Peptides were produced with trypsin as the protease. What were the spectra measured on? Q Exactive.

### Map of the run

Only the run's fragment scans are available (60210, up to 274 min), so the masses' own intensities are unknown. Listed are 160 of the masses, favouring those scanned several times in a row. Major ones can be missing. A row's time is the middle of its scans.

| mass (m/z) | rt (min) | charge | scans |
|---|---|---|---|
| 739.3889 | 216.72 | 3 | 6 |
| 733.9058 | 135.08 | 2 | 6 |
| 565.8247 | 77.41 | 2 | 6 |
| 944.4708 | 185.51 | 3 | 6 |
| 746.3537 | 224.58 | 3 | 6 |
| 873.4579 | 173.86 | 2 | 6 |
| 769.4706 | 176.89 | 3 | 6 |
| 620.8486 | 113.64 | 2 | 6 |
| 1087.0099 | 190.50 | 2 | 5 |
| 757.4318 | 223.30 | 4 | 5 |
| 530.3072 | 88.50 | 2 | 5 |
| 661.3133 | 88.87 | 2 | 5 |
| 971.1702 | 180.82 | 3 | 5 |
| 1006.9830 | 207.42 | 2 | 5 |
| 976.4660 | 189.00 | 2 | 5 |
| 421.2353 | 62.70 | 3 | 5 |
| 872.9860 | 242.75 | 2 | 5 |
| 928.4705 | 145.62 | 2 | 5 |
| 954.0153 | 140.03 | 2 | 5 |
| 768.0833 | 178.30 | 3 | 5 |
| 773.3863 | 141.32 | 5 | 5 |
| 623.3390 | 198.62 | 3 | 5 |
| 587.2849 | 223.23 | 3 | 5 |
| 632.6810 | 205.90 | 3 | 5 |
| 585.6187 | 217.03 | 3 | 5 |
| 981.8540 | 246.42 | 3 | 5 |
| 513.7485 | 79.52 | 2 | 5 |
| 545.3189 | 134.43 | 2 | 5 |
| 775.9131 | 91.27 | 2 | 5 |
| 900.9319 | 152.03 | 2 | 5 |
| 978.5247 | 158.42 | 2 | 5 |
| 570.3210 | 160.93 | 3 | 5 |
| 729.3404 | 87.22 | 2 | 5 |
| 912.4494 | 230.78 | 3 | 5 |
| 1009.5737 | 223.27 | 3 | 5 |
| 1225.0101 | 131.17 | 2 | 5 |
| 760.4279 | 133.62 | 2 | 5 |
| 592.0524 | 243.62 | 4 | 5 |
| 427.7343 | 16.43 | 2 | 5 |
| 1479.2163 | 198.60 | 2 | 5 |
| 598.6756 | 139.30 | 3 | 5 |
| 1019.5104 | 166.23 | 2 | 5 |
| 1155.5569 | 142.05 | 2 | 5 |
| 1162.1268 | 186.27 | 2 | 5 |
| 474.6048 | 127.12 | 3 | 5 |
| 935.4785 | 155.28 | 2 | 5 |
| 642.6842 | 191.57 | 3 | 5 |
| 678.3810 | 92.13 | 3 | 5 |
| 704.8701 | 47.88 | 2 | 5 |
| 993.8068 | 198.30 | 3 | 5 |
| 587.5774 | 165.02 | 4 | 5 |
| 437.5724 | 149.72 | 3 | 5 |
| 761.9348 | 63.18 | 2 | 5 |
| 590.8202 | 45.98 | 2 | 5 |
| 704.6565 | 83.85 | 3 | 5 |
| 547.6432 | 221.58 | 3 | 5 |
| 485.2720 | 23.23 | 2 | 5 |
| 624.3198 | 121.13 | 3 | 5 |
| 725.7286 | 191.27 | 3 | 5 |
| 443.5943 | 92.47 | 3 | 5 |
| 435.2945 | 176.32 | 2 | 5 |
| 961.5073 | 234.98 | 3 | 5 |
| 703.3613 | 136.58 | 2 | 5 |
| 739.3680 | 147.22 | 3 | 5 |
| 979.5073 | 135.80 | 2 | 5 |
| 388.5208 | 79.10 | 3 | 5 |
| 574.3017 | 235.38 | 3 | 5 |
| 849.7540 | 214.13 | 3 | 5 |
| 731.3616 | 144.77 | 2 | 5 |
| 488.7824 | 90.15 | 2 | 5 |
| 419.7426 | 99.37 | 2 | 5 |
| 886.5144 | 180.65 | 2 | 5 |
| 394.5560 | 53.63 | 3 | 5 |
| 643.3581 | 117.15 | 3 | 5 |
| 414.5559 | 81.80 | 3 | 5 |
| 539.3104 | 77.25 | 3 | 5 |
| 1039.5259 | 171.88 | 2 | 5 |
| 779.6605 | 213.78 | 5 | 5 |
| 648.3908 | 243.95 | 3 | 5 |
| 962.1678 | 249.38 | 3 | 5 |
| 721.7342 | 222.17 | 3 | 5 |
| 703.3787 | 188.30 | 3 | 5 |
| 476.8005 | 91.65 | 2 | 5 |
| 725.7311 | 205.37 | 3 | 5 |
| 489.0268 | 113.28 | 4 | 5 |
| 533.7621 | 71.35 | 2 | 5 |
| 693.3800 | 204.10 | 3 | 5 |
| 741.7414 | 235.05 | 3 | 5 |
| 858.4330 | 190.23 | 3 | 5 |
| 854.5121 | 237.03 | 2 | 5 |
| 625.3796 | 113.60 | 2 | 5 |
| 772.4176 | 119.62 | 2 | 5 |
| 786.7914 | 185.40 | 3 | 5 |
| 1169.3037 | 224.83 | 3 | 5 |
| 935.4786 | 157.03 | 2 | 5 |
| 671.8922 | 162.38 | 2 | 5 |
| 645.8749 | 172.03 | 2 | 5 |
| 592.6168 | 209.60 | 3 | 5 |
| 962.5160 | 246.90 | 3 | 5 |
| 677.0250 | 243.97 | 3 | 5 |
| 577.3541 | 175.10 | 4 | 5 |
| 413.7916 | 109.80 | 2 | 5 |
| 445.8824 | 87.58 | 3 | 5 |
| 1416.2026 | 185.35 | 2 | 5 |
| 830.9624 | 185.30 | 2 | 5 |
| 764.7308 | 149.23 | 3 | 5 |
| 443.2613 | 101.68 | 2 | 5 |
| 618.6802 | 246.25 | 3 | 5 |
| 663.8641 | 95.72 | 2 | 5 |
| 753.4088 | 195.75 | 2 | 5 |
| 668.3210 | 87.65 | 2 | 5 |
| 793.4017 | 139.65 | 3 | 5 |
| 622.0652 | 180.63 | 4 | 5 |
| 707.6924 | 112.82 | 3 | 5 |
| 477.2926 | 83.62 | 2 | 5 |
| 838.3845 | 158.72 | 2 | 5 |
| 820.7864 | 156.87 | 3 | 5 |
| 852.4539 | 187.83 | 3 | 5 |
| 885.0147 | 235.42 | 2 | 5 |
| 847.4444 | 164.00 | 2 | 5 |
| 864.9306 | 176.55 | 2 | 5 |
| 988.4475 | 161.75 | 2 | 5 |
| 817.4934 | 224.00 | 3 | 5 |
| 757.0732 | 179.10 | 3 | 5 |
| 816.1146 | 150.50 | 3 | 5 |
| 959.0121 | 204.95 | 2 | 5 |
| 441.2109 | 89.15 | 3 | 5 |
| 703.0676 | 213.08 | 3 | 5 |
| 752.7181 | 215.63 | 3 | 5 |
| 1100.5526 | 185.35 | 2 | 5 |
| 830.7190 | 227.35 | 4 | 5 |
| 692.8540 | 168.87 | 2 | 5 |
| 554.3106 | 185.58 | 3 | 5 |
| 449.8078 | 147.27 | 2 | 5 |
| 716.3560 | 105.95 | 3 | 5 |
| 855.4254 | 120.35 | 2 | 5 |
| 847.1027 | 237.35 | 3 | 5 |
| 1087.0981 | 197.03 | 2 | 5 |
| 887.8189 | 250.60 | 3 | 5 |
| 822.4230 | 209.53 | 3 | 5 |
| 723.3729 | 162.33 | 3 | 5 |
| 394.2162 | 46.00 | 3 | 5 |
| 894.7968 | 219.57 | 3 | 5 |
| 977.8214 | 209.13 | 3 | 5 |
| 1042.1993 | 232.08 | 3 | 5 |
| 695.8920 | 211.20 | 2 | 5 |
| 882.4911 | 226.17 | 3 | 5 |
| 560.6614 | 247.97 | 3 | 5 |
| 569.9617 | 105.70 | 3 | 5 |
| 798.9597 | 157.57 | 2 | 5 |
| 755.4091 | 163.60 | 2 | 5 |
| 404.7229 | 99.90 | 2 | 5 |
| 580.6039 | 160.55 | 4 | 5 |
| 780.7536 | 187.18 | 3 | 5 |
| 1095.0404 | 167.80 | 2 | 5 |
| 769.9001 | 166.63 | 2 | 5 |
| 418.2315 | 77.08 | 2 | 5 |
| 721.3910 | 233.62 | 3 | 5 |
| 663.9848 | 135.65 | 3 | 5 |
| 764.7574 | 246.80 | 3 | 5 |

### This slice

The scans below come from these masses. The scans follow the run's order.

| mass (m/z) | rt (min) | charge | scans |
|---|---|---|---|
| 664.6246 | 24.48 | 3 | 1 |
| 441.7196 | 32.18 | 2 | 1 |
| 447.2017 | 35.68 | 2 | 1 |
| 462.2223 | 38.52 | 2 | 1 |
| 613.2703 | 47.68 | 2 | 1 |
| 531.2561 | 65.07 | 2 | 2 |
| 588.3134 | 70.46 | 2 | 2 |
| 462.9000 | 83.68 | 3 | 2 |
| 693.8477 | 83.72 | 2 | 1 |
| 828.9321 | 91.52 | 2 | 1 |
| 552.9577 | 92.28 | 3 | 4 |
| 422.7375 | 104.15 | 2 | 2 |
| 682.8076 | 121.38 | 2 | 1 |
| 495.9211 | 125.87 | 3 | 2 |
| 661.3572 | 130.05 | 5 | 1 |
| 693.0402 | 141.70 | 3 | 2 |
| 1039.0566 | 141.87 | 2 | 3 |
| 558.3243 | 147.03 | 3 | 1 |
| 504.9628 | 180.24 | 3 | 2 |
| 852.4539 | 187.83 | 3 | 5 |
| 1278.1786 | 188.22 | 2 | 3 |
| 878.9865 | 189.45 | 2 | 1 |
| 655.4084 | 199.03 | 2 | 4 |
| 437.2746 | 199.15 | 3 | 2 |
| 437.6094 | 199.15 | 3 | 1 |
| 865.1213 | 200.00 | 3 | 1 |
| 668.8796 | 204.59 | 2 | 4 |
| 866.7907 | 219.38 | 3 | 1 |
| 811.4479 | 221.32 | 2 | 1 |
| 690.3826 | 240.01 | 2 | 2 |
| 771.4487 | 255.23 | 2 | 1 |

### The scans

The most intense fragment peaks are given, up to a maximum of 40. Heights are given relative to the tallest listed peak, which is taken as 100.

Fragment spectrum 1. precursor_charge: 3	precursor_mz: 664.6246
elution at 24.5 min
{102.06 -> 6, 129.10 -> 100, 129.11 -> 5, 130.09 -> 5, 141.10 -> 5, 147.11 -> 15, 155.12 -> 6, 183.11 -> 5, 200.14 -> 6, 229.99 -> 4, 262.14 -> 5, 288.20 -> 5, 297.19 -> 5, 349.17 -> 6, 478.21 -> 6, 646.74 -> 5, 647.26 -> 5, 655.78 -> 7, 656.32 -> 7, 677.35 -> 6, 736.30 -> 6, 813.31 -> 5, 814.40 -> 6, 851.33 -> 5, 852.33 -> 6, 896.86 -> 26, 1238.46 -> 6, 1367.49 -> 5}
Peptide: KAPAKEEEED[Methyl]DEEESDK (35%); else KAPAKEEE[Methyl]EDDEEESDK (20%); else KAPAKEEEE[Methyl]DDEEESDK (20%); else KAPAKEE[Methyl]EEDDEEESDK (5%)
Same sequence; the site is what is uncertain.
Peak annotations, assuming the first: 102.06 is imm. E, 129.10 is y1-18, 130.09 is y1-17, 147.11 is y1, 183.11 is b2-17, 200.14 is b2, 262.14 is y2, 297.19 is b3, 349.17 is y3, 478.21 is y4, 736.30 is y6, 851.33 is y7, 852.33 is y7 isotope, 896.86 is y15(2+), 1238.46 is y10, 1367.49 is y11

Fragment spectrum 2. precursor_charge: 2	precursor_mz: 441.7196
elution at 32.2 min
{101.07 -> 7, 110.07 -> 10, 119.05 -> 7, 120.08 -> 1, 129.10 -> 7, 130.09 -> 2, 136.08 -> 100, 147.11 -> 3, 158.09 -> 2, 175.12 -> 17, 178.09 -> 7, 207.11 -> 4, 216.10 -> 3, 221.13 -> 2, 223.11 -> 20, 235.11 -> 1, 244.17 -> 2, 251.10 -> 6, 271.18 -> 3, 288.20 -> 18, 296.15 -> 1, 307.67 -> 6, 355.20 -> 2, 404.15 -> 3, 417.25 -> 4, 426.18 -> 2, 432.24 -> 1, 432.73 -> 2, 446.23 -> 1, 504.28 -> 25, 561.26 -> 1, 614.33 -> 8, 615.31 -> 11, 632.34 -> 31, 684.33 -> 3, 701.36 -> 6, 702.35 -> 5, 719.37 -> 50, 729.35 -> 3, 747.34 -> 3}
Peptide: YSQSEIR (99%)
Peak annotations: 101.07 is imm. Q, 136.08 is imm. Y, 158.09 is y1-17, 175.12 is y1, 216.10 is internal SQ, 223.11 is a2, 251.10 is b2, 271.18 is y2-17, 288.20 is y2, 307.67 is y5-18(2+), 417.25 is y3, 504.28 is y4, 614.33 is y5-18, 615.31 is y5-17, 632.34 is y5, 701.36 is y6-18, 719.37 is y6

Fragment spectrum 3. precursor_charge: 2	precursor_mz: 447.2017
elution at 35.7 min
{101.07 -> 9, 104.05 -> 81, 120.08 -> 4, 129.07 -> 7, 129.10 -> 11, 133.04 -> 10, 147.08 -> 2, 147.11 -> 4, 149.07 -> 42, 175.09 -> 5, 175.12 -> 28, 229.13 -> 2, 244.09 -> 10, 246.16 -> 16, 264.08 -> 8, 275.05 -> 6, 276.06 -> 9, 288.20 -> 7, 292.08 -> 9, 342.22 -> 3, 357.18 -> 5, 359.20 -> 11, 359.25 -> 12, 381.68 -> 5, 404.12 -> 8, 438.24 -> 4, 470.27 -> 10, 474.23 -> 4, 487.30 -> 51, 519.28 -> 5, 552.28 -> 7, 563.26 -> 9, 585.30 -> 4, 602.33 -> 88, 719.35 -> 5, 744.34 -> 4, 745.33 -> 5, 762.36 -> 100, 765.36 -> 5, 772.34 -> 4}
Peptide: MC[Carbamidomethyl]DQLAR (99%)
Peak annotations: 101.07 is imm. Q, 104.05 is imm. M, 133.04 is imm. C(cam), 175.12 is y1, 229.13 is y2-17, 244.09 is internal DQ, 246.16 is y2, 264.08 is a2, 276.06 is internal C[Carbamidomethyl]D, 292.08 is b2, 342.22 is y3-17, 357.18 is internal DQL, 381.68 is y6(2+), 404.12 is internal C[Carbamidomethyl]DQ, 470.27 is y4-17, 487.30 is y4, 585.30 is y5-17, 602.33 is y5, 744.34 is y6-18, 745.33 is y6-17, 762.36 is y6

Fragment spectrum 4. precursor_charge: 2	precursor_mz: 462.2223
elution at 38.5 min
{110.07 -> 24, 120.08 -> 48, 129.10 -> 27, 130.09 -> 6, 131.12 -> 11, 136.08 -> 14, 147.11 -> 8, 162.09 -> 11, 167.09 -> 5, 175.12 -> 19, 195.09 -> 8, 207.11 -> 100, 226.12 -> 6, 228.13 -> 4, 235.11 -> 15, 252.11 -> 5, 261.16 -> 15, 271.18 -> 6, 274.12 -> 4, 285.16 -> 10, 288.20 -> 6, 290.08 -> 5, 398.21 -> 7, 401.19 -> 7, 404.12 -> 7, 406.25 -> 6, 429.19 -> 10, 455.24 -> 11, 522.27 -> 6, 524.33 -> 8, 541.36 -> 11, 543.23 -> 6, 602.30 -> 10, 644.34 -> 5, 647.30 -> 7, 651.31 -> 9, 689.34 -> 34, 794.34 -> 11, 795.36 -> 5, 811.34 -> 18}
Peptide: SFSFGHNK (99%)
Peak annotations: 110.07 is imm. H, 120.08 is imm. F, 129.10 is y1-18, 130.09 is y1-17, 147.11 is y1, 167.09 is internal GH-28, 195.09 is internal GH, 207.11 is a2, 235.11 is b2, 252.11 is internal HN, 261.16 is y2, 398.21 is y3, 429.19 is internal SFGH, 455.24 is y4, 602.30 is y5, 689.34 is y6

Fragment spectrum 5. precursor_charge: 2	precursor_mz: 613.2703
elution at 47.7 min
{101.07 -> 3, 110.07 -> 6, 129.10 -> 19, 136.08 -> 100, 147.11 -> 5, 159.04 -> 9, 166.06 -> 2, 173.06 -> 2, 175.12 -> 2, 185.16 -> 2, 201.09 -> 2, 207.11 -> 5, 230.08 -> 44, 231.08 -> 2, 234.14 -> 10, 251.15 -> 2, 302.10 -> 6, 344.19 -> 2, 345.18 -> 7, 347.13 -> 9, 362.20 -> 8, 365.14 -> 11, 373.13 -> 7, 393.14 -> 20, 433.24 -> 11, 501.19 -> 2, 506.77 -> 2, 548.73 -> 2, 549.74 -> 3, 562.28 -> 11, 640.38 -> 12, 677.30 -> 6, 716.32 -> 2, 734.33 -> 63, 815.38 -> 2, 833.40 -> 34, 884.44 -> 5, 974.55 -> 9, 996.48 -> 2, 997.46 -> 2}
Peptide: [Carbamyl]-DAYVGDEAQSK (90%)
Peak annotations: 101.07 is imm. Q, 129.10 is y1-18, 136.08 is imm. Y, 147.11 is y1, 159.04 is b1, 173.06 is internal GD, 201.09 is internal EA, 230.08 is b2, 234.14 is y2, 302.10 is internal GDE, 344.19 is y3-18, 345.18 is y3-17, 362.20 is y3, 365.14 is a3, 373.13 is internal GDEA, 393.14 is b3, 433.24 is y4, 562.28 is y5, 677.30 is y6, 716.32 is y7-18, 734.33 is y7, 815.38 is y8-18, 833.40 is y8

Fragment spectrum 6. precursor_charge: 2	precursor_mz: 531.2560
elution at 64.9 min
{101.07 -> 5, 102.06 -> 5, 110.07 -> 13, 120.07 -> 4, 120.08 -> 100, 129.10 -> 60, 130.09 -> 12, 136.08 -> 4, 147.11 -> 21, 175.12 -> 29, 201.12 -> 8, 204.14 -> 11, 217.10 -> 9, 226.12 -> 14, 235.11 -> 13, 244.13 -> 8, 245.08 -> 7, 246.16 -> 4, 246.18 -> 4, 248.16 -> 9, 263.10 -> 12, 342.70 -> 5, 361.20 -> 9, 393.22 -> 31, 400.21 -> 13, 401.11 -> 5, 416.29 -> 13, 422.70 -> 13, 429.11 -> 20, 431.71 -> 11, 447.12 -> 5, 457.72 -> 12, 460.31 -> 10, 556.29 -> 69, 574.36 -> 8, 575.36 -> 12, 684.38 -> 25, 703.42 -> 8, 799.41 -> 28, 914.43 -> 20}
Peptide: FDDKYFAR (99%)
Peak annotations: 120.08 is imm. F, 136.08 is imm. Y, 175.12 is y1, 235.11 is a2, 244.13 is internal DK, 246.16 is y2, 263.10 is b2, 342.70 is y5(2+), 393.22 is y3, 400.21 is y6(2+), 457.72 is y7(2+), 556.29 is y4, 684.38 is y5, 799.41 is y6, 914.43 is y7

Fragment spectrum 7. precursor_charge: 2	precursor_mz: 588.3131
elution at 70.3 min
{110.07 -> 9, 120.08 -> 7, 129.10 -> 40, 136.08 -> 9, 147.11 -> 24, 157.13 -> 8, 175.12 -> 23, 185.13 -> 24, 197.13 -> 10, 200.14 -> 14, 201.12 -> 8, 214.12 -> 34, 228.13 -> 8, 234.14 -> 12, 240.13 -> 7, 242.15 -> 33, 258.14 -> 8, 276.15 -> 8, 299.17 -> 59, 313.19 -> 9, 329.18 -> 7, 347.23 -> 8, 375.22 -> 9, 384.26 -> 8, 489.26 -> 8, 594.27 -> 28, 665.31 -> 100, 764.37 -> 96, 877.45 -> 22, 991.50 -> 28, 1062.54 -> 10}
Peptide: IANLVASNMSR (99%)
Peak annotations: 157.13 is a2, 175.12 is y1, 185.13 is b2, 200.14 is internal NL-28, 228.13 is internal NL, 240.13 is internal VAS-18, 258.14 is internal VAS, 299.17 is b3, 594.27 is y5, 665.31 is y6, 764.37 is y7, 877.45 is y8, 991.50 is y9, 1062.54 is y10

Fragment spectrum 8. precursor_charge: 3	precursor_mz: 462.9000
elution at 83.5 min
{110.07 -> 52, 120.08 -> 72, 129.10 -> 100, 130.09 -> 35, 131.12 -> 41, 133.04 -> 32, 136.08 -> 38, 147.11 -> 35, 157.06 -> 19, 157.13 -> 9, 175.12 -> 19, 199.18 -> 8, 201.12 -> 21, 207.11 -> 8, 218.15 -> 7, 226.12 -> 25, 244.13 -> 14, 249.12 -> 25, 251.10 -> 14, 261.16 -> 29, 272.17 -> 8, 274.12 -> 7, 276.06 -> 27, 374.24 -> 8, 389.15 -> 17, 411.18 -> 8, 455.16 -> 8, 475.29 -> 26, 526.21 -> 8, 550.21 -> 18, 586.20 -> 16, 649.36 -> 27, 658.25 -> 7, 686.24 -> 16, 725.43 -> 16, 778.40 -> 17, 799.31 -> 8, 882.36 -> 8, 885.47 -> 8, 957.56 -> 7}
Peptide: LC[Carbamidomethyl]DLC[Carbamidomethyl]HITLNK (99%)
Peak annotations: 110.07 is imm. H, 129.10 is y1-18, 130.09 is y1-17, 133.04 is imm. C(cam), 147.11 is y1, 244.13 is y2-17, 261.16 is y2, 274.12 is b2, 374.24 is y3, 389.15 is b3, 411.18 is internal LC[Carbamidomethyl]H, 475.29 is y4, 526.21 is internal DLC[Carbamidomethyl]H, 725.43 is y6, 799.31 is b6, 885.47 is y7

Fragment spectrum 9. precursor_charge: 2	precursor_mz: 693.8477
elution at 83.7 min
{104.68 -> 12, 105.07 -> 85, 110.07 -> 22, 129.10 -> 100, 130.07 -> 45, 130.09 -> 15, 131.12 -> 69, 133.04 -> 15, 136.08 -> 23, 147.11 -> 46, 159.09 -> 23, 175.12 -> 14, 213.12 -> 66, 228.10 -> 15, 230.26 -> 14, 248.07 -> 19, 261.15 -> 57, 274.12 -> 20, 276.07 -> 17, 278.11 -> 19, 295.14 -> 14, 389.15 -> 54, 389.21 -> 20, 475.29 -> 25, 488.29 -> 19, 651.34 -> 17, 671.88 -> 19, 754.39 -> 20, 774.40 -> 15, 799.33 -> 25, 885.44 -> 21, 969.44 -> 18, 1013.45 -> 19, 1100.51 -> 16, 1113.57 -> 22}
The same neutral mass as scan 8, at another charge and at about the same time. Shared peaks include that scan's b2, b3, b6, y1, y2 and y4.
Peptide: LC[Carbamidomethyl]DLC[Carbamidomethyl]HITLNK (99%)
Peak annotations: 110.07 is imm. H, 129.10 is y1-18, 130.09 is y1-17, 133.04 is imm. C(cam), 147.11 is y1, 261.15 is y2, 274.12 is b2, 389.15 is b3, 475.29 is y4, 799.33 is b6, 1013.45 is b8, 1113.57 is y9

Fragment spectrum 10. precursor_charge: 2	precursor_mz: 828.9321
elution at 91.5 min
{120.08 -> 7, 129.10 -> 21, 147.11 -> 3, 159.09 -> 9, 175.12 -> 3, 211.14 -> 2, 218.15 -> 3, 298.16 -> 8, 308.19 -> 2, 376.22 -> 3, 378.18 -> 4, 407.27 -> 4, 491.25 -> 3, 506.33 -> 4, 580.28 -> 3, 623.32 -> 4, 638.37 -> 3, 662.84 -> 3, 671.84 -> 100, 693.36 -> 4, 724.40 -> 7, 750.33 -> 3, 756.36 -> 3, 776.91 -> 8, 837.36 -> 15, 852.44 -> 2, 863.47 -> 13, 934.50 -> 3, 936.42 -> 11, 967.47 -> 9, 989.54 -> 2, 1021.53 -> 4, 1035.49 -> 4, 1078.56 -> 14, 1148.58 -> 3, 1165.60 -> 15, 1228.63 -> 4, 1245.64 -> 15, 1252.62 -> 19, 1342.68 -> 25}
Peptide: KWPPLVVSGSDDGTAK (99%)
Peak annotations: 129.10 is y1-18, 147.11 is y1, 159.09 is imm. W, 211.14 is internal PL, 218.15 is y2, 298.16 is b2-17, 308.19 is internal PPL, 376.22 is y4, 407.27 is internal PPLV, 491.25 is y5, 506.33 is internal PPLVV, 623.32 is y13(2+), 662.84 is y14-18(2+), 671.84 is y14(2+), 750.33 is y8, 756.36 is y15-17(2+), 837.36 is y9, 936.42 is y10, 1035.49 is y11, 1148.58 is y12, 1228.63 is y13-17, 1245.64 is y13, 1342.68 is y14

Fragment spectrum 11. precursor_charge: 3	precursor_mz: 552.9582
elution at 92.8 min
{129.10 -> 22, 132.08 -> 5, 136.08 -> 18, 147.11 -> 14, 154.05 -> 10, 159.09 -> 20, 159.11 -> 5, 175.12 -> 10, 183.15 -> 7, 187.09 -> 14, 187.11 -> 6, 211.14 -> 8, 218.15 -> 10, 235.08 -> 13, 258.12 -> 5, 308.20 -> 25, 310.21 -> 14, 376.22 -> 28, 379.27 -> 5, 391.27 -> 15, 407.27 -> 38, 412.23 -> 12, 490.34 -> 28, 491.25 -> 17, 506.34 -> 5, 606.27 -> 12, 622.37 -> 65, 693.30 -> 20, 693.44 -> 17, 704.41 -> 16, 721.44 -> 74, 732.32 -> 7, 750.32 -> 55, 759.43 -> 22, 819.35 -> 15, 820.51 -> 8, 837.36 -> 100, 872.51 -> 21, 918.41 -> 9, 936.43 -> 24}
Same neutral mass as scan 10, at another charge. Shared peaks include that scan's y1, y2, y4, y8, y9 and y10.
Peptide: KWPPLVVSGSDDGTAK (99%)
Peak annotations: 129.10 is y1-18, 147.11 is y1, 159.09 is imm. W, 183.15 is internal PL-28, 211.14 is internal PL, 218.15 is y2, 308.20 is internal PPL, 310.21 is internal PLV, 376.22 is y4, 407.27 is internal PPLV, 412.23 is b3, 506.34 is internal PPLVV, 606.27 is y6, 622.37 is b5, 693.30 is y7, 693.44 is a6, 704.41 is b6-17, 721.44 is b6, 732.32 is y8-18, 750.32 is y8, 819.35 is y9-18, 820.51 is b7, 837.36 is y9, 918.41 is y10-18, 936.43 is y10

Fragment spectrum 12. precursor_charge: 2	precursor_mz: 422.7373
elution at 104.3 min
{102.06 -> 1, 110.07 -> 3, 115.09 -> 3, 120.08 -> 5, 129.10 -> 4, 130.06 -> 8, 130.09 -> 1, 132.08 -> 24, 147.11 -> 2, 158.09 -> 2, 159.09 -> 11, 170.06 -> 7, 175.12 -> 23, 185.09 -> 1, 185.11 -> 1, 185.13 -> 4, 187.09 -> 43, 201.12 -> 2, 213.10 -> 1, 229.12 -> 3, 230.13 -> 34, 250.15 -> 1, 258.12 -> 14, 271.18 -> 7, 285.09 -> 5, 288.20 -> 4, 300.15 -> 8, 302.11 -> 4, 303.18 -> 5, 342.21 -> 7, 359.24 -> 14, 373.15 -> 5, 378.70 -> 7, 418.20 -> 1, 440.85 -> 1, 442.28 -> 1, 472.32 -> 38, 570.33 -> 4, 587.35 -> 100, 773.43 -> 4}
Peptide: AWDIALR (99%)
Peak annotations: 158.09 is y1-17, 159.09 is imm. W, 175.12 is y1, 185.13 is internal IA, 201.12 is internal DI-28, 229.12 is internal DI, 230.13 is a2, 258.12 is b2, 271.18 is y2-17, 288.20 is y2, 300.15 is internal DIA, 302.11 is internal WD, 342.21 is y3-17, 359.24 is y3, 373.15 is b3, 378.70 is y6-17(2+), 472.32 is y4, 570.33 is y5-17, 587.35 is y5, 773.43 is y6

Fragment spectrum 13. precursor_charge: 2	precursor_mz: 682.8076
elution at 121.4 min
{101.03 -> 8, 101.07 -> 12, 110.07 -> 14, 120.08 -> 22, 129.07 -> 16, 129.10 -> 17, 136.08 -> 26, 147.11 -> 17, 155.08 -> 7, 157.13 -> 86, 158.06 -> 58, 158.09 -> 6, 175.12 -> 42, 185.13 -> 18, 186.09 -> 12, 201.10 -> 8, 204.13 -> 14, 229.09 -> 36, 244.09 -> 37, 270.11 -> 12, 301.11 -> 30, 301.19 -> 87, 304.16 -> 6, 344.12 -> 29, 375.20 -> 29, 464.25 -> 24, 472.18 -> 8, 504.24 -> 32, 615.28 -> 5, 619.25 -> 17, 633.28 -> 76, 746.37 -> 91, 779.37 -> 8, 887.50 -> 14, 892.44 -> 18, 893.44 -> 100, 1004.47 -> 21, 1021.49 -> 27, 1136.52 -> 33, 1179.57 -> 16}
Peptide: [Carbamyl]-GGADQFIEEAER (90%)
Peak annotations: 101.03 is b1, 101.07 is imm. Q, 120.08 is imm. F, 129.07 is internal GA, 158.06 is b2, 158.09 is y1-17, 175.12 is y1, 201.10 is a3, 229.09 is b3, 244.09 is internal DQ, 304.16 is y2, 344.12 is b4, 375.20 is y3, 472.18 is b5, 504.24 is y4, 615.28 is y5-18, 619.25 is b6, 633.28 is y5, 746.37 is y6, 893.44 is y7, 1004.47 is y8-17, 1021.49 is y8, 1136.52 is y9

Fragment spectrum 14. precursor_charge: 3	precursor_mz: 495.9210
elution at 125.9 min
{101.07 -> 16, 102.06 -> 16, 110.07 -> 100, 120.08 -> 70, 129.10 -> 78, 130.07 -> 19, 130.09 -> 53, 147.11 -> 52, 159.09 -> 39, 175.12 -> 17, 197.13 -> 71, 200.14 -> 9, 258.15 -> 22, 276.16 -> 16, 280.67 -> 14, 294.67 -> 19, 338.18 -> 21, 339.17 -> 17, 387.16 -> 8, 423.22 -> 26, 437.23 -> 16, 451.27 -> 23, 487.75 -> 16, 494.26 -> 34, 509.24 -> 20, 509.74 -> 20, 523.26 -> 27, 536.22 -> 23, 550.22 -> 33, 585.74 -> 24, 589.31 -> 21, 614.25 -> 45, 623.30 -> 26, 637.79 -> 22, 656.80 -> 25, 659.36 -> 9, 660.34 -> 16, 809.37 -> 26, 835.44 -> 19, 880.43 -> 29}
Peptide: none found

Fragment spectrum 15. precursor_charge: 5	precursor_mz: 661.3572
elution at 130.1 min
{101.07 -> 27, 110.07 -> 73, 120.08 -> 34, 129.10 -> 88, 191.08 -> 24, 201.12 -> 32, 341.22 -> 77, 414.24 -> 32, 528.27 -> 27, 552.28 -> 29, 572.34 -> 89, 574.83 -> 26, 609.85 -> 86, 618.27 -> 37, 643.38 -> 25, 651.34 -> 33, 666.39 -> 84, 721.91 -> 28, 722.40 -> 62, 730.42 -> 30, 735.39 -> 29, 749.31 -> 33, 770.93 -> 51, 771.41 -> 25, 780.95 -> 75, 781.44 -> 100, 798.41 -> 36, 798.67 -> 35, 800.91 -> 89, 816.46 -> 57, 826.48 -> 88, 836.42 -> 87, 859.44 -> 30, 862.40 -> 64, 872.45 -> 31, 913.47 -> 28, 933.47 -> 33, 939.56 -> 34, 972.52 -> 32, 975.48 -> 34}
Peptide: ISVDHVAHLKPSDGGSAATQLAAHLTGIHSAIK (90%)
Peak annotations: 101.07 is imm. Q, 110.07 is imm. H, 129.10 is y1-18, 201.12 is b2, 552.28 is b5, 609.85 is y12(2+), 651.34 is b6, 666.39 is y13(2+), 721.91 is y14-17(2+), 730.42 is y14(2+), 780.95 is y15(2+), 800.91 is b16(2+), 816.46 is y16(2+), 826.48 is y8, 836.42 is b17(2+), 859.44 is b8, 913.47 is b19-18(2+), 939.56 is y9, 972.52 is b9

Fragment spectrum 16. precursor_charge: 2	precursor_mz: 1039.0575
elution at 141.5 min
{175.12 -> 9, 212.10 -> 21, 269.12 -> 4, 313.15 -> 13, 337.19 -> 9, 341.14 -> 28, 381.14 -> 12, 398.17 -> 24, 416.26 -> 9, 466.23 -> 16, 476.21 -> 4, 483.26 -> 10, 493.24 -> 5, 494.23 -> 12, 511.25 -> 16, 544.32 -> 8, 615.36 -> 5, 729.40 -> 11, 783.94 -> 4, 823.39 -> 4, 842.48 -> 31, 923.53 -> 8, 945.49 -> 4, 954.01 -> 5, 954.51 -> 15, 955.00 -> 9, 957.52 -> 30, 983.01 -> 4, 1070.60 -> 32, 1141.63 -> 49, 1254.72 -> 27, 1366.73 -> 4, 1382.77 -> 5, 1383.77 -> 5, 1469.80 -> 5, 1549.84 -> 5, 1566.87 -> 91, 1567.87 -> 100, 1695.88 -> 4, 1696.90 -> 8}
Peptide: IGPNEPSQLAIDLNAQGLAR (99%)
Peak annotations: 175.12 is y1, 212.10 is internal PN, 269.12 is internal GPN, 313.15 is internal PSQ, 341.14 is internal PNE, 398.17 is internal GPNE, 416.26 is y4, 483.26 is a5, 493.24 is b5-18, 494.23 is b5-17, 511.25 is b5, 544.32 is y5, 615.36 is y6, 729.40 is y7, 783.94 is y15(2+), 823.39 is b8, 842.48 is y8, 945.49 is y18-17(2+), 954.01 is y18(2+), 957.52 is y9, 1070.60 is y10, 1141.63 is y11, 1254.72 is y12, 1382.77 is y13, 1383.77 is y13 isotope, 1469.80 is y14, 1549.84 is y15-17, 1566.87 is y15, 1567.87 is y15 isotope, 1695.88 is y16

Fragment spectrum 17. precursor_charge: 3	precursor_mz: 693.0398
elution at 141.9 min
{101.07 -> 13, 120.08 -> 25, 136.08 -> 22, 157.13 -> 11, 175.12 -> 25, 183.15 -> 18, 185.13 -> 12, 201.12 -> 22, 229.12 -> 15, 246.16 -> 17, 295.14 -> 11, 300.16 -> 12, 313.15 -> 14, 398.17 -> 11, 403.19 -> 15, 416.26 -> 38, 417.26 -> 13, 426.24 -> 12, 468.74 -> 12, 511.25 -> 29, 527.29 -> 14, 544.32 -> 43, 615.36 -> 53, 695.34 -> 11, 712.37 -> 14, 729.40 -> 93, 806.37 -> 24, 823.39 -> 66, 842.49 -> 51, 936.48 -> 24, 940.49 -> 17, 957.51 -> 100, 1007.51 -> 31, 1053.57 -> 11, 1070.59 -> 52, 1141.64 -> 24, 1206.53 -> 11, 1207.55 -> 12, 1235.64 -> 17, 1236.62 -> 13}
Same neutral mass as scan 16, at another charge and at about the same time. The peaks in common include that scan's y4, y5, y6, y7, y8, y9, y10 and y11.
Peptide: IGPNEPSQLAIDLNAQGLAR (99%)
Peak annotations: 101.07 is imm. Q, 157.13 is internal LA-28, 175.12 is y1, 185.13 is internal LA, 201.12 is internal ID-28, 229.12 is internal ID, 246.16 is y2, 295.14 is internal PSQ-18, 300.16 is internal AID, 313.15 is internal PSQ, 398.17 is internal GPNE, 416.26 is y4, 426.24 is internal PSQL, 511.25 is b5, 527.29 is y5-17, 544.32 is y5, 615.36 is y6, 695.34 is b7, 712.37 is y7-17, 729.40 is y7, 806.37 is b8-17, 823.39 is b8, 842.49 is y8, 936.48 is b9, 940.49 is y9-17, 957.51 is y9, 1007.51 is b10, 1053.57 is y10-17, 1070.59 is y10, 1141.64 is y11, 1235.64 is b12

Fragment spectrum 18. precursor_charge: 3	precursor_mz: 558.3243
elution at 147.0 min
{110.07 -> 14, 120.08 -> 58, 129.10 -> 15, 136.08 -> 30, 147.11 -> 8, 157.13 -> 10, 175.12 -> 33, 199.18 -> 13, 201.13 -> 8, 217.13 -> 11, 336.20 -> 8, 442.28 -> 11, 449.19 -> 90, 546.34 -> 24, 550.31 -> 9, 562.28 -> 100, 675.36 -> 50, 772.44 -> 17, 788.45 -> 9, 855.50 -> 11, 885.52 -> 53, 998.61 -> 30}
Peptide: VVHPIPEILILGC[Carbamidomethyl]GR (99%)
Peak annotations: 110.07 is imm. H, 175.12 is y1, 217.13 is b4(2+), 336.20 is b3, 449.19 is y4, 546.34 is b5, 562.28 is y5, 675.36 is y6, 772.44 is b7, 788.45 is y7, 885.52 is b8, 998.61 is b9

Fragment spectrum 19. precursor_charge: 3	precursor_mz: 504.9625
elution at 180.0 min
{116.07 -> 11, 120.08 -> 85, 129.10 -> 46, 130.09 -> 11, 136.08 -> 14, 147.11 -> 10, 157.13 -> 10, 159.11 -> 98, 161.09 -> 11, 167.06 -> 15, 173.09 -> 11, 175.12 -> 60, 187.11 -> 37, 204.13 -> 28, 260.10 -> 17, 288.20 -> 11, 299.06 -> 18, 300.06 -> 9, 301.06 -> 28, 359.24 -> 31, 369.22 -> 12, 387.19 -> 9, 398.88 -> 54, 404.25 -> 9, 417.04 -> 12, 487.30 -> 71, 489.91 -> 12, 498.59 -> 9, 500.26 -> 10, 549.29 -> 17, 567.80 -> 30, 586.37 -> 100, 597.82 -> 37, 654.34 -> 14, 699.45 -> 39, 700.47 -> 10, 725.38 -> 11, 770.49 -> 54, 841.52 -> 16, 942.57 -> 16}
Peptide: SVEALATAALVQAIR (99%)
Peak annotations: 159.11 is a2, 173.09 is internal AT, 175.12 is y1, 187.11 is b2, 288.20 is y2, 359.24 is y3, 387.19 is b4, 487.30 is y4, 586.37 is y5, 654.34 is b7-18, 699.45 is y6, 725.38 is b8-18, 770.49 is y7, 841.52 is y8, 942.57 is y9

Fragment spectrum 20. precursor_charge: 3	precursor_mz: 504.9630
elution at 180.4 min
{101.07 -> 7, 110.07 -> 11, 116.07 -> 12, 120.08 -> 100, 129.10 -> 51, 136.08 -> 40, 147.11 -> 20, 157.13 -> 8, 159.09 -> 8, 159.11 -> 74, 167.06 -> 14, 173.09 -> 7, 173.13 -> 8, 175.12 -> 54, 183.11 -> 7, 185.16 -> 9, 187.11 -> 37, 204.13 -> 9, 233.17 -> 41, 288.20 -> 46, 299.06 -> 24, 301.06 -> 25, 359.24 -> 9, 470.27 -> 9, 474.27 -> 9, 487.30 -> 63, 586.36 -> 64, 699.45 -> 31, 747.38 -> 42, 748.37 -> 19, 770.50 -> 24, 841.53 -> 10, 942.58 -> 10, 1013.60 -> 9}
The same precursor as scan 19 and at about the same time. Recurring here: scan 19's y2, y3, y4, y5, y6, y7, y8 and y9.
Peptide: SVEALATAALVQAIR (99%)
Peak annotations: 101.07 is imm. Q, 159.11 is a2, 173.09 is internal AT, 175.12 is y1, 187.11 is b2, 288.20 is y2, 359.24 is y3, 470.27 is y4-17, 487.30 is y4, 586.36 is y5, 699.45 is y6, 770.50 is y7, 841.53 is y8, 942.58 is y9, 1013.60 is y10

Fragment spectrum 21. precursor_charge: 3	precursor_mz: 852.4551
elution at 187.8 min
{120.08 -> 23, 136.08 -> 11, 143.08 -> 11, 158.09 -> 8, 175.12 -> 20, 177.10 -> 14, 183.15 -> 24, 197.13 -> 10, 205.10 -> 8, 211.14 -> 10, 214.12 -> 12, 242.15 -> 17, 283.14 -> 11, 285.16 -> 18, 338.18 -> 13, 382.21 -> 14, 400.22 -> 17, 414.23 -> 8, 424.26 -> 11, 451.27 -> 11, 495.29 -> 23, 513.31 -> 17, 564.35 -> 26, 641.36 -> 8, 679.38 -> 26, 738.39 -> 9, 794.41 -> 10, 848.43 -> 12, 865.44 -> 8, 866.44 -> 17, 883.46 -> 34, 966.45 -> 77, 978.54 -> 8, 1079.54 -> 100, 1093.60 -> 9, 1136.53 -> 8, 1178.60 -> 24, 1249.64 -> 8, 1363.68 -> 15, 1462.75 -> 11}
Peptide: AAVSALQNQPIVNAVIDGDDIIYR (99%)
Peak annotations: 136.08 is imm. Y, 143.08 is b2, 158.09 is y1-17, 175.12 is y1, 183.15 is internal PI-28, 211.14 is internal PI, 214.12 is internal VN, 242.15 is b3, 285.16 is internal VNA, 338.18 is y2, 382.21 is b5-18, 400.22 is b5, 424.26 is internal PIVN, 451.27 is y3, 495.29 is b6-18, 513.31 is b6, 564.35 is y4, 641.36 is b7, 679.38 is y5, 794.41 is y6, 865.44 is b9-18, 866.44 is b9-17, 883.46 is b9, 966.45 is y8, 1079.54 is y9, 1093.60 is b11, 1178.60 is y10, 1249.64 is y11, 1363.68 is y12, 1462.75 is y13

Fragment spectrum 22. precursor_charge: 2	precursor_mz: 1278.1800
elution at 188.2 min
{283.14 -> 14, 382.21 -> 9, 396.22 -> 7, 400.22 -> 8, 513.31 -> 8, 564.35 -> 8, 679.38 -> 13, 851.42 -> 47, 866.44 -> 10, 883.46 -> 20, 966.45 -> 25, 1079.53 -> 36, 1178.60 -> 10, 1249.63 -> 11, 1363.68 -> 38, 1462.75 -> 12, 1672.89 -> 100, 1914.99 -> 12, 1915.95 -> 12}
Same neutral mass as scan 21, in a different charge state and at about the same time. Shared peaks include that scan's y4, y5, y8, y9, y10, y11, y12 and y13.
Peptide: AAVSALQNQPIVNAVIDGDDIIYR (99%)
Peak annotations: 382.21 is b5-18, 400.22 is b5, 513.31 is b6, 564.35 is y4, 679.38 is y5, 851.42 is y7, 866.44 is b9-17, 883.46 is b9, 966.45 is y8, 1079.53 is y9, 1178.60 is y10, 1249.63 is y11, 1363.68 is y12, 1462.75 is y13, 1672.89 is y15, 1914.99 is y17

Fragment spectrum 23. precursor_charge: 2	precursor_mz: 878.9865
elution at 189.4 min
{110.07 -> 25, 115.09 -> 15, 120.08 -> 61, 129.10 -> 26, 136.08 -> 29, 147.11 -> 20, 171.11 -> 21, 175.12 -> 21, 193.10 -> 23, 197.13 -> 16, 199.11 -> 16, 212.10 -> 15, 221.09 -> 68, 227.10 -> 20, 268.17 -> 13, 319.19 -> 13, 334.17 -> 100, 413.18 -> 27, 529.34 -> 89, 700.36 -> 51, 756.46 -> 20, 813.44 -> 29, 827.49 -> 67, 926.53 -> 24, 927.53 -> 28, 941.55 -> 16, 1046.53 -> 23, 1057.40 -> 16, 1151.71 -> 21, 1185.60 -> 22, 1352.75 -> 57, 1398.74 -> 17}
Peptide: GYLAPEWLANLPITAK (99%)
Peak annotations: 129.10 is y1-18, 136.08 is imm. Y, 147.11 is y1, 193.10 is a2, 199.11 is internal PE-28, 221.09 is b2, 227.10 is internal PE, 319.19 is y3, 334.17 is b3, 413.18 is internal PEW, 529.34 is y5, 756.46 is y7, 827.49 is y8, 1352.75 is y12

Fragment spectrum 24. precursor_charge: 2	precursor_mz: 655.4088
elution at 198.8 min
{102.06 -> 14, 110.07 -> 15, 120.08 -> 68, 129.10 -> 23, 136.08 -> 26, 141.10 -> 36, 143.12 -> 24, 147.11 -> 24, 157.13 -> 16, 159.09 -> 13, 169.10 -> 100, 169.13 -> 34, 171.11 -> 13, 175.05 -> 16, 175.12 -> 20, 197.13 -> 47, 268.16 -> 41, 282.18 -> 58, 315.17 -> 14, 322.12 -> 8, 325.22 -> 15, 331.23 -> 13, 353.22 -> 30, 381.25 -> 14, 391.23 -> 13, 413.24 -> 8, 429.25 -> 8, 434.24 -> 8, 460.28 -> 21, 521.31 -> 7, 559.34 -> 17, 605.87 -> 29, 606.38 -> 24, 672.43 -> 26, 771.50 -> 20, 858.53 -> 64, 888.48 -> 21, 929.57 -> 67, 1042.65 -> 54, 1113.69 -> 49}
Peptide: VPALASVIVEALK (99%)
Peak annotations: 102.06 is imm. E, 129.10 is y1-18, 141.10 is internal PA-28, 147.11 is y1, 169.10 is internal PA, 169.13 is a2, 197.13 is b2, 268.16 is b3, 282.18 is internal PAL, 331.23 is y3, 353.22 is internal PALA, 381.25 is b4, 413.24 is internal IVEA, 460.28 is y4, 521.31 is b6-18, 559.34 is y5, 605.87 is y12(2+), 672.43 is y6, 771.50 is y7, 858.53 is y8, 929.57 is y9, 1042.65 is y10, 1113.69 is y11

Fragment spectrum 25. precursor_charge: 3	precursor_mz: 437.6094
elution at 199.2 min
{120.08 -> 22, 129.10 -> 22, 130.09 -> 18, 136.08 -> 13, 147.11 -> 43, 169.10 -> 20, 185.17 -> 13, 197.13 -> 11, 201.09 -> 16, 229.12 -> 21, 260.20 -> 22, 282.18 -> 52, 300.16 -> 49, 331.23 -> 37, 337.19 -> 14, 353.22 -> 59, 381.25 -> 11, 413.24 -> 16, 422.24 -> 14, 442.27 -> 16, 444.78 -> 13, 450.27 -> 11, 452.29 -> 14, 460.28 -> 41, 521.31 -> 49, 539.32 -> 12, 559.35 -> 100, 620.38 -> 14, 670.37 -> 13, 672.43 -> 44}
Peptide: VPALASVIVEALK with an M+1 precursor (99%)
Peak annotations: 129.10 is y1-18, 130.09 is y1-17, 147.11 is y1, 169.10 is internal PA, 197.13 is b2, 201.09 is internal EA, 229.12 is internal VE, 260.20 is y2, 282.18 is internal PAL, 300.16 is internal VEA, 331.23 is y3, 353.22 is internal PALA, 381.25 is b4, 413.24 is internal IVEA, 442.27 is y4-18, 452.29 is b5, 460.28 is y4, 521.31 is b6-18, 539.32 is b6, 559.35 is y5, 620.38 is b7-18, 672.43 is y6

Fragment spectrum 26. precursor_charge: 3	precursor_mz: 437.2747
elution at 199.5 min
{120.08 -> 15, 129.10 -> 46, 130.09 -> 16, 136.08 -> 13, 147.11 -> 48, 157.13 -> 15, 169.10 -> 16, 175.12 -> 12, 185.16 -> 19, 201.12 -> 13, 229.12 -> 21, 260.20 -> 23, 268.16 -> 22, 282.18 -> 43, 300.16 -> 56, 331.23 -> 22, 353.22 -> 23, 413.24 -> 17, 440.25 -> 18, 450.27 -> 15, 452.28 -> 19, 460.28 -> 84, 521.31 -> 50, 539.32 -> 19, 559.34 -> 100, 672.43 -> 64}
The same neutral mass as scan 24, in a different charge state. Shared peaks include that scan's b3, y1, y3, y4, y5 and y6.
Peptide: VPALASVIVEALK (99%)
Peak annotations: 129.10 is y1-18, 130.09 is y1-17, 147.11 is y1, 169.10 is internal PA, 201.12 is internal VE-28, 229.12 is internal VE, 260.20 is y2, 268.16 is b3, 282.18 is internal PAL, 300.16 is internal VEA, 331.23 is y3, 353.22 is internal PALA, 413.24 is internal IVEA, 440.25 is internal PALAS, 452.28 is b5, 460.28 is y4, 521.31 is b6-18, 539.32 is b6, 559.34 is y5, 672.43 is y6

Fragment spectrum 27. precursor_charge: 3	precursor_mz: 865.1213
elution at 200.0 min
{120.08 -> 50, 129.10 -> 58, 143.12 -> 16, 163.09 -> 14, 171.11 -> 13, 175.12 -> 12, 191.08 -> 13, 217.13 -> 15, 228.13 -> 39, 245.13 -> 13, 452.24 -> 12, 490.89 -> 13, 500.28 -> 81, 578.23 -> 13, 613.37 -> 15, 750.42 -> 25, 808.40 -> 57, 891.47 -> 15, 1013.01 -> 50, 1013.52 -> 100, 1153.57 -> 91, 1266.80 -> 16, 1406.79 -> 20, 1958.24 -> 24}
Peptide: no reliable match

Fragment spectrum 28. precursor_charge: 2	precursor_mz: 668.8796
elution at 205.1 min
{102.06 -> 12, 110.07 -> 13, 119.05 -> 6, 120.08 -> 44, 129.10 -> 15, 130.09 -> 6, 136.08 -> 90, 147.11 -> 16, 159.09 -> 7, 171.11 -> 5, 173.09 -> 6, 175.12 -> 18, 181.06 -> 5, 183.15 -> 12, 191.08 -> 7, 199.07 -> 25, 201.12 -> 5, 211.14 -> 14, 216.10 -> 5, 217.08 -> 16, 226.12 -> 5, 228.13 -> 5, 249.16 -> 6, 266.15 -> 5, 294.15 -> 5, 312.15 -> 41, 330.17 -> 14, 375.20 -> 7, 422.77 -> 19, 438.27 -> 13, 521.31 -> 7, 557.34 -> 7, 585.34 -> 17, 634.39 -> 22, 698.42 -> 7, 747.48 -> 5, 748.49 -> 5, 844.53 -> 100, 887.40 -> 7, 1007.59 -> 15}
Peptide: ESLYPLLNFLK (99%)
Peak annotations: 102.06 is a1, 120.08 is imm. F, 129.10 is y1-18, 130.09 is y1-17, 136.08 is imm. Y, 147.11 is y1, 183.15 is internal PL-28, 199.07 is b2-18, 201.12 is internal SL, 211.14 is internal PL, 217.08 is b2, 228.13 is internal LN, 312.15 is b3-18, 330.17 is b3, 375.20 is internal LNF, 422.77 is y7(2+), 438.27 is internal PLLN, 521.31 is y4, 585.34 is internal PLLNF, 634.39 is y5, 747.48 is y6, 844.53 is y7, 1007.59 is y8

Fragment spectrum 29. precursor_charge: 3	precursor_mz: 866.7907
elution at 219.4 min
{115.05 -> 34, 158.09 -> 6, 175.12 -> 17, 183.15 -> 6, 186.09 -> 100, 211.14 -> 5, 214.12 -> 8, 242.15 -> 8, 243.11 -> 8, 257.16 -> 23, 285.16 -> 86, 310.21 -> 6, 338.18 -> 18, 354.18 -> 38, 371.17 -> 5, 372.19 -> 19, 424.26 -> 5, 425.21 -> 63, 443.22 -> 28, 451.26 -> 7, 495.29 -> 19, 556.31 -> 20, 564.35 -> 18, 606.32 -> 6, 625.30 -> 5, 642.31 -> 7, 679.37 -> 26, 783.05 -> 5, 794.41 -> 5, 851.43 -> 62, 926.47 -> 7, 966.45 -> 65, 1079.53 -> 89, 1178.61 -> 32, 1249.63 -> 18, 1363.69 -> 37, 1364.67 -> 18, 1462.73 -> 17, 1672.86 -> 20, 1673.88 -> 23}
Against scan 22, the neutral mass is about 43.00 Da heavier. Shared peaks include that scan's y7, y8, y9, y10, y11, y12, y13 and y15. Moved by the same mass: that scan's b5 to 443.22, b6 to 556.31, b9 to 926.47.
Peptide: [Carbamyl]-AAVSALQNQPIVNAVIDGDDIIYR (90%)
Peak annotations: 115.05 is b1, 158.09 is a2, 175.12 is y1, 183.15 is internal PI-28, 186.09 is b2, 211.14 is internal PI, 214.12 is internal VN, 242.15 is internal LQ, 243.11 is internal QN, 257.16 is a3, 285.16 is b3, 310.21 is internal PIV, 338.18 is y2, 354.18 is b4-18, 372.19 is b4, 424.26 is internal PIVN, 425.21 is b5-18, 443.22 is b5, 451.26 is y3, 495.29 is internal PIVNA, 556.31 is b6, 564.35 is y4, 679.37 is y5, 794.41 is y6, 851.43 is y7, 926.47 is b9, 966.45 is y8, 1079.53 is y9, 1178.61 is y10, 1249.63 is y11, 1363.69 is y12, 1462.73 is y13, 1672.86 is y15, 1673.88 is y15 isotope

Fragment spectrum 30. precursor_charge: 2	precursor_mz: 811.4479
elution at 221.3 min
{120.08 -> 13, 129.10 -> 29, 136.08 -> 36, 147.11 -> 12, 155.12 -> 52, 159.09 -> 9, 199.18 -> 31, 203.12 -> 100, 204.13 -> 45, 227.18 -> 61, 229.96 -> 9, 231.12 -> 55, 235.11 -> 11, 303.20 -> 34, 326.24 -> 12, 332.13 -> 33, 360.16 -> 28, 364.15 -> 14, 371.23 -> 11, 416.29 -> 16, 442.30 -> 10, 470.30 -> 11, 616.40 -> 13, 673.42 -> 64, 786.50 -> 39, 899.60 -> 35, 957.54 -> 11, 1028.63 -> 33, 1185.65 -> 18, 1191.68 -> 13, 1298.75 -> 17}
Peptide: VMEAYELIGSLLVGK (99%)
Peak annotations: 129.10 is y1-18, 136.08 is imm. Y, 147.11 is y1, 199.18 is internal LI-28, 203.12 is a2, 204.13 is y2, 227.18 is internal LI, 231.12 is b2, 303.20 is y3, 326.24 is internal LLV, 332.13 is internal MEA, 360.16 is b3, 364.15 is internal EAY, 371.23 is internal LIGS, 416.29 is y4, 616.40 is y6, 673.42 is y7, 786.50 is y8, 899.60 is y9, 1028.63 is y10, 1191.68 is y11

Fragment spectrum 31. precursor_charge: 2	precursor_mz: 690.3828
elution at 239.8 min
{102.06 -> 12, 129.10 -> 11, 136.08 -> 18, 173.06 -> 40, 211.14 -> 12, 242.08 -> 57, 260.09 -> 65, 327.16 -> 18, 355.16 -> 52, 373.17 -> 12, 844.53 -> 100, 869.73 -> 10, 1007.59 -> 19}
Peptide: [Carbamyl]-ESLYPLLNFLK (40%)
Peak annotations: 102.06 is imm. E, 129.10 is y1-18, 136.08 is imm. Y, 173.06 is b1, 211.14 is internal PL, 242.08 is b2-18, 260.09 is b2, 355.16 is b3-18, 373.17 is b3, 844.53 is y7, 1007.59 is y8

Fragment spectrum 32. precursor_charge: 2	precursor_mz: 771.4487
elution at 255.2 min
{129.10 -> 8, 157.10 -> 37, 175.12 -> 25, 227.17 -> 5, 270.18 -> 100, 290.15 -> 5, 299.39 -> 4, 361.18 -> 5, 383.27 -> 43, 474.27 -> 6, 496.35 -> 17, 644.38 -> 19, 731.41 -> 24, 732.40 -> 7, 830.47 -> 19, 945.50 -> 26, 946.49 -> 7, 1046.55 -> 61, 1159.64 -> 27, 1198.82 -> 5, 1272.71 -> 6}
Peptide: [Carbamyl]-LLLLTDVSGILADR (90%)
Peak annotations: 129.10 is a1, 157.10 is b1, 175.12 is y1, 227.17 is internal LL, 270.18 is b2, 290.15 is y2, 361.18 is y3, 383.27 is b3, 474.27 is y4, 496.35 is b4, 644.38 is y6, 731.41 is y7, 830.47 is y8, 945.50 is y9, 1046.55 is y10, 1159.64 is y11, 1272.71 is y12

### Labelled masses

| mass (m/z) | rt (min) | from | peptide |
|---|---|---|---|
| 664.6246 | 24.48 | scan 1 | KAPAKEEEED[Methyl]DEEESDK (only a guess) |
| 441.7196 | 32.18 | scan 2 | YSQSEIR |
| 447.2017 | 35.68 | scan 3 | MC[Carbamidomethyl]DQLAR |
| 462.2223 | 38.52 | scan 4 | SFSFGHNK |
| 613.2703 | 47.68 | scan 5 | [Carbamyl]-DAYVGDEAQSK |
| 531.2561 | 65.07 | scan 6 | FDDKYFAR |
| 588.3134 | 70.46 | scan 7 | IANLVASNMSR |
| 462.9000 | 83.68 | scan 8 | LC[Carbamidomethyl]DLC[Carbamidomethyl]HITLNK |
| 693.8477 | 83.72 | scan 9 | LC[Carbamidomethyl]DLC[Carbamidomethyl]HITLNK |
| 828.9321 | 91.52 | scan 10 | KWPPLVVSGSDDGTAK |
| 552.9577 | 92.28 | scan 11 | KWPPLVVSGSDDGTAK |
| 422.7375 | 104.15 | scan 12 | AWDIALR |
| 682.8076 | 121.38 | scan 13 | [Carbamyl]-GGADQFIEEAER |
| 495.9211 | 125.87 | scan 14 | not assigned |
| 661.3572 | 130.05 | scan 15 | ISVDHVAHLKPSDGGSAATQLAAHLTGIHSAIK |
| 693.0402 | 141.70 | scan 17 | IGPNEPSQLAIDLNAQGLAR |
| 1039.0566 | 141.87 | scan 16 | IGPNEPSQLAIDLNAQGLAR |
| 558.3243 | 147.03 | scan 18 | VVHPIPEILILGC[Carbamidomethyl]GR |
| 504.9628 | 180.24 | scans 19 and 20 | SVEALATAALVQAIR |
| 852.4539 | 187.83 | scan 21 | AAVSALQNQPIVNAVIDGDDIIYR |
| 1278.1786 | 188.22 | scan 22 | AAVSALQNQPIVNAVIDGDDIIYR |
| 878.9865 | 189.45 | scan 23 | GYLAPEWLANLPITAK |
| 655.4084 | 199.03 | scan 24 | VPALASVIVEALK |
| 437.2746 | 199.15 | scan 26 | VPALASVIVEALK |
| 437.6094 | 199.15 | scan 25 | VPALASVIVEALK with an M+1 precursor |
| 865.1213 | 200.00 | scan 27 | not assigned |
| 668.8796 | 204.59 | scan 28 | ESLYPLLNFLK |
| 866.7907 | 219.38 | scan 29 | [Carbamyl]-AAVSALQNQPIVNAVIDGDDIIYR |
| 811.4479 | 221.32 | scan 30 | VMEAYELIGSLLVGK |
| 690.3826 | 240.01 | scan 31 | [Carbamyl]-ESLYPLLNFLK (only a guess) |
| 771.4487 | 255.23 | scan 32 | [Carbamyl]-LLLLTDVSGILADR |